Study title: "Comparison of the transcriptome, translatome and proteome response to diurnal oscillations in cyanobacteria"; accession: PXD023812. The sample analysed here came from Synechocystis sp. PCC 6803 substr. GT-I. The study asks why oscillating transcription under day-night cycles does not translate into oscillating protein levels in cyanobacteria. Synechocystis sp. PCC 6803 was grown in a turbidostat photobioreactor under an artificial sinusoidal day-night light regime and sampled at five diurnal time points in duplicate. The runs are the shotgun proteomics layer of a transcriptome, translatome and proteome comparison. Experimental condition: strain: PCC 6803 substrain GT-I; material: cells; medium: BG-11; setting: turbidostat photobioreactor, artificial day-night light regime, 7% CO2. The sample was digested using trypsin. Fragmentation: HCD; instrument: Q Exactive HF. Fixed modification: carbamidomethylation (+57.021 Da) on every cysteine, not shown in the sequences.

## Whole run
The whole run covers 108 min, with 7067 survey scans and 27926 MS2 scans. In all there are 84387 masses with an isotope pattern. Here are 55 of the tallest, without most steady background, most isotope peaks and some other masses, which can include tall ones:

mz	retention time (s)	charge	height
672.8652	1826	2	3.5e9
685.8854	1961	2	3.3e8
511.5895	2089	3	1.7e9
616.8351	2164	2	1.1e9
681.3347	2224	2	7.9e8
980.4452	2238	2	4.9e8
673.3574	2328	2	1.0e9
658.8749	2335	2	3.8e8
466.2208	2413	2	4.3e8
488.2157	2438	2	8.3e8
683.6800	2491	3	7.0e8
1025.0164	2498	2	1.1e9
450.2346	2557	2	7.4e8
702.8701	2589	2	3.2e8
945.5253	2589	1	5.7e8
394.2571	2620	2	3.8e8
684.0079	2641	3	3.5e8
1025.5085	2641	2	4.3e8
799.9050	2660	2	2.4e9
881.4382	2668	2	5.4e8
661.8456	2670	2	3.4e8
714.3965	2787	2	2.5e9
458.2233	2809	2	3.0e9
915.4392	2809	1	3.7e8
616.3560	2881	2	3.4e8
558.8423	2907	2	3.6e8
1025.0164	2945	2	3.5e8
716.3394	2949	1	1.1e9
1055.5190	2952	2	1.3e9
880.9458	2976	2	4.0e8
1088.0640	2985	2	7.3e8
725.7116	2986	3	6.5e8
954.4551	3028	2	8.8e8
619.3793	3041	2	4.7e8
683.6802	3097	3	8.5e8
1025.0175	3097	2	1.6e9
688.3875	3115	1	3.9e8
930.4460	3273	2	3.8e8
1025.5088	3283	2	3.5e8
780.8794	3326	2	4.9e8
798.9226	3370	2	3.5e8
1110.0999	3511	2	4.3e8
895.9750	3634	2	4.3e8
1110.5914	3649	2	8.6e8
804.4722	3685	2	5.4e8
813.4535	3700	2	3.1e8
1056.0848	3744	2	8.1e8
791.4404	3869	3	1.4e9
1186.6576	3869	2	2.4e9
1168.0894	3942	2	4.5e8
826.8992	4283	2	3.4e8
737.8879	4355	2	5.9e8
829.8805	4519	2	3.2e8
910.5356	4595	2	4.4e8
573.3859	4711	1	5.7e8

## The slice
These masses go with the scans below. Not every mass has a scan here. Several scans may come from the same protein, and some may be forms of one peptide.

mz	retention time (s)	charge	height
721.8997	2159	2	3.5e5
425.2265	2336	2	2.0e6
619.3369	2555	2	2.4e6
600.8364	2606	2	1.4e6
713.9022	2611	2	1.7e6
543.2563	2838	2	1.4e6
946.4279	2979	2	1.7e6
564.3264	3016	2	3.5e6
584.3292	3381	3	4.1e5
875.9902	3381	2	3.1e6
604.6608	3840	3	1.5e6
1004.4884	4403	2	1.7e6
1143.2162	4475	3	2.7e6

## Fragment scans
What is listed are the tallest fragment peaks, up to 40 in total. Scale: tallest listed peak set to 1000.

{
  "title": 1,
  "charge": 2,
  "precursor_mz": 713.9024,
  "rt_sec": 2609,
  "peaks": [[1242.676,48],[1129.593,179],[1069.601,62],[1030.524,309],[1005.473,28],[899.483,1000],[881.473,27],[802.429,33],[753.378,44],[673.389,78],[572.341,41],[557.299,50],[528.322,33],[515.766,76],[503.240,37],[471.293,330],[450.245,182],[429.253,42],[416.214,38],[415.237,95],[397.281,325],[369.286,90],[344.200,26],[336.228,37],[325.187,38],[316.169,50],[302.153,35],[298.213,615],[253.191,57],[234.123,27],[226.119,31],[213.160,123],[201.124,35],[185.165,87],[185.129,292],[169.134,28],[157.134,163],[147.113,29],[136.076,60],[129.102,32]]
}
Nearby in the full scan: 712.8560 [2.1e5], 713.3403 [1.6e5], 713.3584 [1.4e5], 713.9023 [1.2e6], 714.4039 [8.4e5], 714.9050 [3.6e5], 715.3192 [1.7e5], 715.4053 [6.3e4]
Ranked matches:
#1 AIIVMPETTPQVK - 99%
Source protein: L-threonine dehydratase (ilvA, P73375)
Explained peaks: y1-H2O+ at 129.102, y1+ at 147.113, a2+ at 157.134, b2+ at 185.129, int(IV-CO) at 185.165, int(IV) at 213.160, int(PQ) at 226.119, b3+ at 298.213, int(PQV) at 325.187, int(IVM) at 344.200, a4+ at 369.286, b4+ at 397.281, y8++ at 450.245, y4+ at 471.293, y9++ at 515.766, b5+ at 528.322, y5+ at 572.341, y6+ at 673.389, y7+ at 802.429, y8-H2O+ at 881.473, y8+ at 899.483, y9+ at 1030.524, y10+ at 1129.593, y11+ at 1242.676

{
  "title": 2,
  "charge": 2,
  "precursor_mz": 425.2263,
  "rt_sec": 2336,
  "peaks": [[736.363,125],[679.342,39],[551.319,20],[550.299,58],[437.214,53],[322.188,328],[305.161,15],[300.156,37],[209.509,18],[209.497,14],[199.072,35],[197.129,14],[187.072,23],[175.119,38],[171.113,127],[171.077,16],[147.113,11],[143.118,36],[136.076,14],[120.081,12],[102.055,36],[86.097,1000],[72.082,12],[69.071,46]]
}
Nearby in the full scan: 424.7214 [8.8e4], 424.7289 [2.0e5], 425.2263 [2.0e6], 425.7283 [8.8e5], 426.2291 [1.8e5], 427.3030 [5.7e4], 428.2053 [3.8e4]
Ranked matches:
#1 IGELDFR - 99%
Source protein: Zeta-carotene desaturase (crtQ, P74306)
Explained peaks: Imm-L/I at 86.097, Imm-E at 102.055, Imm-F at 120.081, a2+ at 143.118, b2+ at 171.113, y1+ at 175.119, int(GE) at 187.072, b3+ at 300.156, y2-NH3+ at 305.161, y2+ at 322.188, y3+ at 437.214, y4+ at 550.299, y5+ at 679.342, y6+ at 736.363

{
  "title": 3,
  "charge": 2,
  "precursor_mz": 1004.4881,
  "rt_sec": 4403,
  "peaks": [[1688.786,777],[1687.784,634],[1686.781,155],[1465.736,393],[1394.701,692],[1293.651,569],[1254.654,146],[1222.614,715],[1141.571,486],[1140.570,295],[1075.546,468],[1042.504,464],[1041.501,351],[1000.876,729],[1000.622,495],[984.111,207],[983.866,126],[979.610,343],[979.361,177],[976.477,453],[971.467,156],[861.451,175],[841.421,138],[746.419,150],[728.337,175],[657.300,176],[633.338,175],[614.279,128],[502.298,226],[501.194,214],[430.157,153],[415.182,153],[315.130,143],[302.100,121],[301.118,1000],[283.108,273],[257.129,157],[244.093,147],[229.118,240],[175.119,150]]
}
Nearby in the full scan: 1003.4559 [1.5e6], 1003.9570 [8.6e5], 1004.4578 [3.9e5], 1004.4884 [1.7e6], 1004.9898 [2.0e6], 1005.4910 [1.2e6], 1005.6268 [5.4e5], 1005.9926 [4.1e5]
Ranked matches: no peptide assigned

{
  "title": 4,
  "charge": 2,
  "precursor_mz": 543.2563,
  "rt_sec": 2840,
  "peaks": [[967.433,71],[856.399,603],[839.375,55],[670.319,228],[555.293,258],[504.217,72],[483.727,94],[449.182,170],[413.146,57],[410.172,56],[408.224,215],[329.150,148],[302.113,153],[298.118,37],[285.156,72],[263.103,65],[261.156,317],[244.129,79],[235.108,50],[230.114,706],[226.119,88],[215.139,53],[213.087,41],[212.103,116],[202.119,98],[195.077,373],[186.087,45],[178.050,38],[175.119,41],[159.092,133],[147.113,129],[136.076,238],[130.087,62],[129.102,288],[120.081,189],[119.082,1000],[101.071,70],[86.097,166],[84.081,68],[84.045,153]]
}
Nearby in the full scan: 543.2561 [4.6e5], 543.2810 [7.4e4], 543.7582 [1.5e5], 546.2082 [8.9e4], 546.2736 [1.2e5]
Ranked matches:
#1 TQWDFFNK - 99%
Source protein: Zeta-carotene desaturase (crtQ, P74306)
Explained peaks: Imm-Q-NH3 at 84.045, Imm-K-NH3 at 84.081, Imm-Q at 101.071, Imm-F at 120.081, y1-H2O+ at 129.102, y1-NH3+ at 130.087, y1+ at 147.113, Imm-W at 159.092, a2+ at 202.119, b2-H2O+ at 212.103, b2-NH3+ at 213.087, b2+ at 230.114, int(DF-CO) at 235.108, y2-NH3+ at 244.129, y2+ at 261.156, int(DF) at 263.103, int(WD) at 302.113, y3+ at 408.224, int(DFF) at 410.172, int(WDF) at 449.182, y7-H2O++ at 483.727, y4+ at 555.293, y5+ at 670.319, y6-NH3+ at 839.375, y6+ at 856.399, y7-NH3+ at 967.433

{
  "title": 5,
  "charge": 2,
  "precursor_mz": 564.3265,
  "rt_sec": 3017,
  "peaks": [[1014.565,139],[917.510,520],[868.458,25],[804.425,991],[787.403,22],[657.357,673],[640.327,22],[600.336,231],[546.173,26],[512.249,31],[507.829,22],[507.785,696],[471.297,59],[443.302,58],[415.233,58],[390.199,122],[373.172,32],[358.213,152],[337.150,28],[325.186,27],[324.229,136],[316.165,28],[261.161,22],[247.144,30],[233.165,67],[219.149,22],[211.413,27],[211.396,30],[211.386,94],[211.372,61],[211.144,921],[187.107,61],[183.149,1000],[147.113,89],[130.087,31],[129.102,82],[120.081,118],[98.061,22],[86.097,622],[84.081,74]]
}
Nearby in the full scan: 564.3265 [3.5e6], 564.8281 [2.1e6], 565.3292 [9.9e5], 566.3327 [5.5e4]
Ranked matches:
#1 LPLFGPLNEK - 99%
Source protein: Pilin biogenesis protein (pilC, P74465)
Explained peaks: Imm-K-NH3 at 84.081, Imm-L/I at 86.097, Imm-F at 120.081, y1-H2O+ at 129.102, y1-NH3+ at 130.087, y1+ at 147.113, a2+ at 183.149, b2+ at 211.144, int(LF-CO) at 233.165, int(LF) at 261.161, b3+ at 324.229, int(PLN) at 325.186, int(PLF) at 358.213, y3-NH3+ at 373.172, y3+ at 390.199, int(PLFG) at 415.233, a4+ at 443.302, b4+ at 471.297, y9++ at 507.785, y5+ at 600.336, y6-NH3+ at 640.327, y6+ at 657.357, y7-NH3+ at 787.403, y7+ at 804.425, y8+ at 917.510, y9+ at 1014.565

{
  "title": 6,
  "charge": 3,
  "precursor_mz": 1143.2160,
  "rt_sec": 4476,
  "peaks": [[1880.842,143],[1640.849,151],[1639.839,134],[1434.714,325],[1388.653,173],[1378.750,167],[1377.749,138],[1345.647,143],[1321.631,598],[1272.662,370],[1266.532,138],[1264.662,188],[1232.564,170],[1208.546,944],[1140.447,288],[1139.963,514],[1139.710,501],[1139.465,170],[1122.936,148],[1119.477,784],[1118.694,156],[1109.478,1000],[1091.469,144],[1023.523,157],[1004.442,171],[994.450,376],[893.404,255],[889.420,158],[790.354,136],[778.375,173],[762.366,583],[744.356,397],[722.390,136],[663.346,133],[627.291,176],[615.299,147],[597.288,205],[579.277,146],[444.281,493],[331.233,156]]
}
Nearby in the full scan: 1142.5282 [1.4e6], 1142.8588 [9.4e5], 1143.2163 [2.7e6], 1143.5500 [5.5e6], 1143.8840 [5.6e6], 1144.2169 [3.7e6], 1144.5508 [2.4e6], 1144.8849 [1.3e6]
Ranked matches:
#1 EVGDLTFPLCQQYVDDILLVDTDDTCAAIK - 90%
Source protein: L-threonine dehydratase (ilvA, P73375)
Explained peaks: y3+ at 331.233, b6-H2O+ at 597.288, b6+ at 615.299, int(PLCQQ) at 627.291, y6+ at 663.346, b7-H2O+ at 744.356, b7+ at 762.366, y7+ at 778.375, int(PLCQQY) at 790.354, y8+ at 893.404, y9+ at 994.450, y10-H2O+ at 1091.469, y10+ at 1109.478, y11+ at 1208.546, y12+ at 1321.631, b12+ at 1388.653, y13+ at 1434.714, b16+ at 1880.842

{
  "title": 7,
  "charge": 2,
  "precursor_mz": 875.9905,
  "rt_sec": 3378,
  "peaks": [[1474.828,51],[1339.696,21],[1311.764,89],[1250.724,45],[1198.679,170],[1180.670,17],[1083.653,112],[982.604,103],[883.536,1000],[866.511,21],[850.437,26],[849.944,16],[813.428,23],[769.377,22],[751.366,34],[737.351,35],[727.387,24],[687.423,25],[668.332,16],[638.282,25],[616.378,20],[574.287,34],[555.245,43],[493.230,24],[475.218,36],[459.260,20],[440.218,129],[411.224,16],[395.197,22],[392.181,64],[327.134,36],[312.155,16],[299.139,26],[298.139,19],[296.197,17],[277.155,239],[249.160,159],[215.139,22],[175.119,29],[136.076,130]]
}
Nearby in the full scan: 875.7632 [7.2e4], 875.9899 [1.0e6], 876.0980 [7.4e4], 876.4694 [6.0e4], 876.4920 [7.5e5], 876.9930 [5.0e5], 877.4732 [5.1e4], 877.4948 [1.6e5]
Ranked matches:
#1 IYYLDTVPVATVQLR - 99%
Source protein: Zeta-carotene desaturase (crtQ, P74306)
Explained peaks: Imm-Y at 136.076, y1+ at 175.119, a2+ at 249.160, b2+ at 277.155, int(VPV) at 296.197, int(YY-CO) at 299.139, int(YY) at 327.134, int(YLD) at 392.181, b3+ at 440.218, int(YLDT) at 493.230, int(YYLD) at 555.245, y5+ at 616.378, b5+ at 668.332, b6-H2O+ at 751.366, b6+ at 769.377, b7-H2O+ at 850.437, y8-NH3+ at 866.511, y8+ at 883.536, y9+ at 982.604, y10+ at 1083.653, y11-H2O+ at 1180.670, y11+ at 1198.679, y12+ at 1311.764, y13+ at 1474.828

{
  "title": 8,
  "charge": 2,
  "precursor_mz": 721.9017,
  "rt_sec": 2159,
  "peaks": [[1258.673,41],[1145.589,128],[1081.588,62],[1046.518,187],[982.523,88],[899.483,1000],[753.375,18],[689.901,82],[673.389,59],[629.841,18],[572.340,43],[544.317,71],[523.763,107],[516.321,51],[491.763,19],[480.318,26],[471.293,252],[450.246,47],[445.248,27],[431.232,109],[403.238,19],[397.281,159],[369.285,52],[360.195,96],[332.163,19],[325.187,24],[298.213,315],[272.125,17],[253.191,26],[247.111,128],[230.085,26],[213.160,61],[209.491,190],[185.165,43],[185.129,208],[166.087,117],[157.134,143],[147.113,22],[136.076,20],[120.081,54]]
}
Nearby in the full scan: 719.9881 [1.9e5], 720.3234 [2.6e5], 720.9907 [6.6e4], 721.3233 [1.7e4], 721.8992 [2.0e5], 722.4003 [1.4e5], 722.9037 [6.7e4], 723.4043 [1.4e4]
Compared with scan 1, the neutral mass is about 16.00 Da heavier. Recurring here: scan 1's b3+, b4+, y1+, y4+, y5+, y6+, y8+ and y8++. Shifted by that mass, divided by the ion's charge: that scan's b5+ to 544.317, y9+ to 1046.518, y9++ to 523.763, y10+ to 1145.589, y11+ to 1258.673.
Ranked matches:
#1 AIIVM[Oxidation]PETTPQVK - 99%
Source protein: L-threonine dehydratase (ilvA, P73375)
Explained peaks: y1+ at 147.113, a2+ at 157.134, b2+ at 185.129, int(IV-CO) at 185.165, int(IV) at 213.160, int(VM[Oxidation]) at 247.111, b3+ at 298.213, int(PQV) at 325.187, int(IVM[Oxidation]) at 360.195, a4+ at 369.285, b4+ at 397.281, y8++ at 450.246, y4+ at 471.293, b5-CH4SO+ at 480.318, y9-CH4SO++ at 491.763, a5+ at 516.321, y9++ at 523.763, b5+ at 544.317, y5+ at 572.340, y11++ at 629.841, y6+ at 673.389, precursor-CH4SO++ at 689.901, y8+ at 899.483, y9-CH4SO+ at 982.523, y9+ at 1046.518, y10-CH4SO+ at 1081.588, y10+ at 1145.589, y11+ at 1258.673

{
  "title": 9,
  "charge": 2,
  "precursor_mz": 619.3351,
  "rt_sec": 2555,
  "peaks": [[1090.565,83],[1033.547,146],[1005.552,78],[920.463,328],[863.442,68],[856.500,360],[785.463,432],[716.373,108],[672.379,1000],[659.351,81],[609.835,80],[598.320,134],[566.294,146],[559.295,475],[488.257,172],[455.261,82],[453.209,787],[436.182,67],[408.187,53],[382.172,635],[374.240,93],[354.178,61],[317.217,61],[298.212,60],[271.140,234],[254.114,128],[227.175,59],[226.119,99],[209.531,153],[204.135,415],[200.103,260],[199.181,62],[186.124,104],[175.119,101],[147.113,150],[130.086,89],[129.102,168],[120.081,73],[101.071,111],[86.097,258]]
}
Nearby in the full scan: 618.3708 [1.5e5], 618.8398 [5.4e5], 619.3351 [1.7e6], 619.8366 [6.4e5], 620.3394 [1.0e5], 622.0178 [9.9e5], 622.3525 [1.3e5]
Ranked matches:
#1 [Gln->pyro-Glu]-QAAQAILANQAR - 99%
Source protein: Zeta-carotene desaturase (crtQ, P74306)
Explained peaks: Imm-L/I at 86.097, Imm-Q at 101.071, y1+ at 175.119, int(IL-CO) at 199.181, int(AQ) at 200.103, a3+ at 226.119, int(IL) at 227.175, b3+ at 254.114, int(AAQ) at 271.140, int(AIL) at 298.212, a4+ at 354.178, b4+ at 382.172, b5-NH3+ at 436.182, b5+ at 453.209, y4+ at 488.257, y5+ at 559.295, b6+ at 566.294, y6+ at 672.379, y7+ at 785.463, y8+ at 856.500

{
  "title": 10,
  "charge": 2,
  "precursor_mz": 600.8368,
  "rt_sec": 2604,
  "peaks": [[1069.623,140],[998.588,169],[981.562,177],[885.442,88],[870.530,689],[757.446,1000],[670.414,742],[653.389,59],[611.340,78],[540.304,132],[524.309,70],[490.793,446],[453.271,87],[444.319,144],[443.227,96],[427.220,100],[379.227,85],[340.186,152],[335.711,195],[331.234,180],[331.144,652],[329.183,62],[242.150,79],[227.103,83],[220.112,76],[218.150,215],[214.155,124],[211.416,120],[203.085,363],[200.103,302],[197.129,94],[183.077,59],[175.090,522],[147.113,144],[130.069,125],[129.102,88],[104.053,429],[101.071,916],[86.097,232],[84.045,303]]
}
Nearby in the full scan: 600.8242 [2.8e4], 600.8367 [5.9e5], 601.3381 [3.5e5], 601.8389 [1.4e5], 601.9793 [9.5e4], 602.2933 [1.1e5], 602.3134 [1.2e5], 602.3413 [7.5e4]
Ranked matches:
#1 MAQLSPELLAK - 99%
Source protein: L-threonine dehydratase (ilvA, P73375)
Explained peaks: Imm-E-H2O at 84.045, Imm-L/I at 86.097, Imm-Q at 101.071, Imm-M at 104.053, y1-H2O+ at 129.102, y1+ at 147.113, a2+ at 175.090, int(AQ) at 200.103, b2+ at 203.085, int(QL-CO) at 214.155, y2+ at 218.150, int(PE) at 227.103, int(QL) at 242.150, int(QLS) at 329.183, b3+ at 331.144, y3+ at 331.234, y6++ at 335.711, int(PEL) at 340.186, y7++ at 379.227, int(LSPE) at 427.220, y4+ at 444.319, int(PELL) at 453.271, y9-H2O++ at 490.793, int(PELLA) at 524.309, y6-NH3+ at 653.389, y6+ at 670.414, y7+ at 757.446, y8+ at 870.530, y9-NH3+ at 981.562, y9+ at 998.588, y10+ at 1069.623

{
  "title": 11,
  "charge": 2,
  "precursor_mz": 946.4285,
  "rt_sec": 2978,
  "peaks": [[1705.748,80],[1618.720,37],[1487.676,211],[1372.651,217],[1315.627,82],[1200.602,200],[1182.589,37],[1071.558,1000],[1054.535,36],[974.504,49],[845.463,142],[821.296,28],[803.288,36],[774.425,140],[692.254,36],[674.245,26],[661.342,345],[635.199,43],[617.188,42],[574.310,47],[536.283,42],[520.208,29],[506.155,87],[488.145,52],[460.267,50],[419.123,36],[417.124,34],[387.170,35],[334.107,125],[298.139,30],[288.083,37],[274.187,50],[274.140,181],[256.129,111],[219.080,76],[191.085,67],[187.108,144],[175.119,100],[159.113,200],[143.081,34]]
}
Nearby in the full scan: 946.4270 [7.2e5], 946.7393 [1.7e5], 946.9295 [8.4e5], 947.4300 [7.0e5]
Ranked matches:
#1 SVSMDGDEPEAISNWVR - 99%
Source protein: Slr2004 protein (slr2004, P73837)
Explained peaks: a2+ at 159.113, y1+ at 175.119, b2+ at 187.108, int(SM-CO) at 191.085, int(SM) at 219.080, b3-H2O+ at 256.129, b3+ at 274.140, y2+ at 274.187, int(DGD) at 288.083, int(PEA) at 298.139, int(SMD) at 334.107, b4-H2O+ at 387.170, int(DGDE) at 417.124, int(MDGD) at 419.123, y3+ at 460.267, b5+ at 520.208, y9++ at 536.283, y4+ at 574.310, y5+ at 661.342, b7-H2O+ at 674.245, b7+ at 692.254, y6+ at 774.425, b8-H2O+ at 803.288, b8+ at 821.296, y7+ at 845.463, y8+ at 974.504, y9-NH3+ at 1054.535, y9+ at 1071.558, y10-H2O+ at 1182.589, y10+ at 1200.602, y11+ at 1315.627, y12+ at 1372.651, y13+ at 1487.676, y14+ at 1618.720, y15+ at 1705.748

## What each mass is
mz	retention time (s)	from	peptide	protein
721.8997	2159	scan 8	AIIVM[Oxidation]PETTPQVK	ilvA
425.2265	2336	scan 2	IGELDFR	crtQ
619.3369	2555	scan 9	[Gln->pyro-Glu]-QAAQAILANQAR	crtQ
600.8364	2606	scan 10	MAQLSPELLAK	ilvA
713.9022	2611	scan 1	AIIVMPETTPQVK	ilvA
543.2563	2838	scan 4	TQWDFFNK	crtQ
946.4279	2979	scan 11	SVSMDGDEPEAISNWVR	Slr2004 protein (P73837)
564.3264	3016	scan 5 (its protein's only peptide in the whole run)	LPLFGPLNEK	pilC (rests on one peptide)
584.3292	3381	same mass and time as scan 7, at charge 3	IYYLDTVPVATVQLR	crtQ
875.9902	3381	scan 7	IYYLDTVPVATVQLR	crtQ
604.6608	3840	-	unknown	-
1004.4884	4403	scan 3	unknown	-
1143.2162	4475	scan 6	EVGDLTFPLCQQYVDDILLVDTDDTCAAIK	ilvA

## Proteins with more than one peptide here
- Scans 1, 6, 8 and 10: 3 peptides of L-threonine dehydratase (ilvA, P73375). These scans cover residues 59-69, 94-106 and 236-265 of its 508 residues.
- Scans 2, 4, 7 and 9: 4 peptides of Zeta-carotene desaturase (crtQ, P74306). These scans cover residues 93-99, 295-317 and 469-480 of its 489 residues.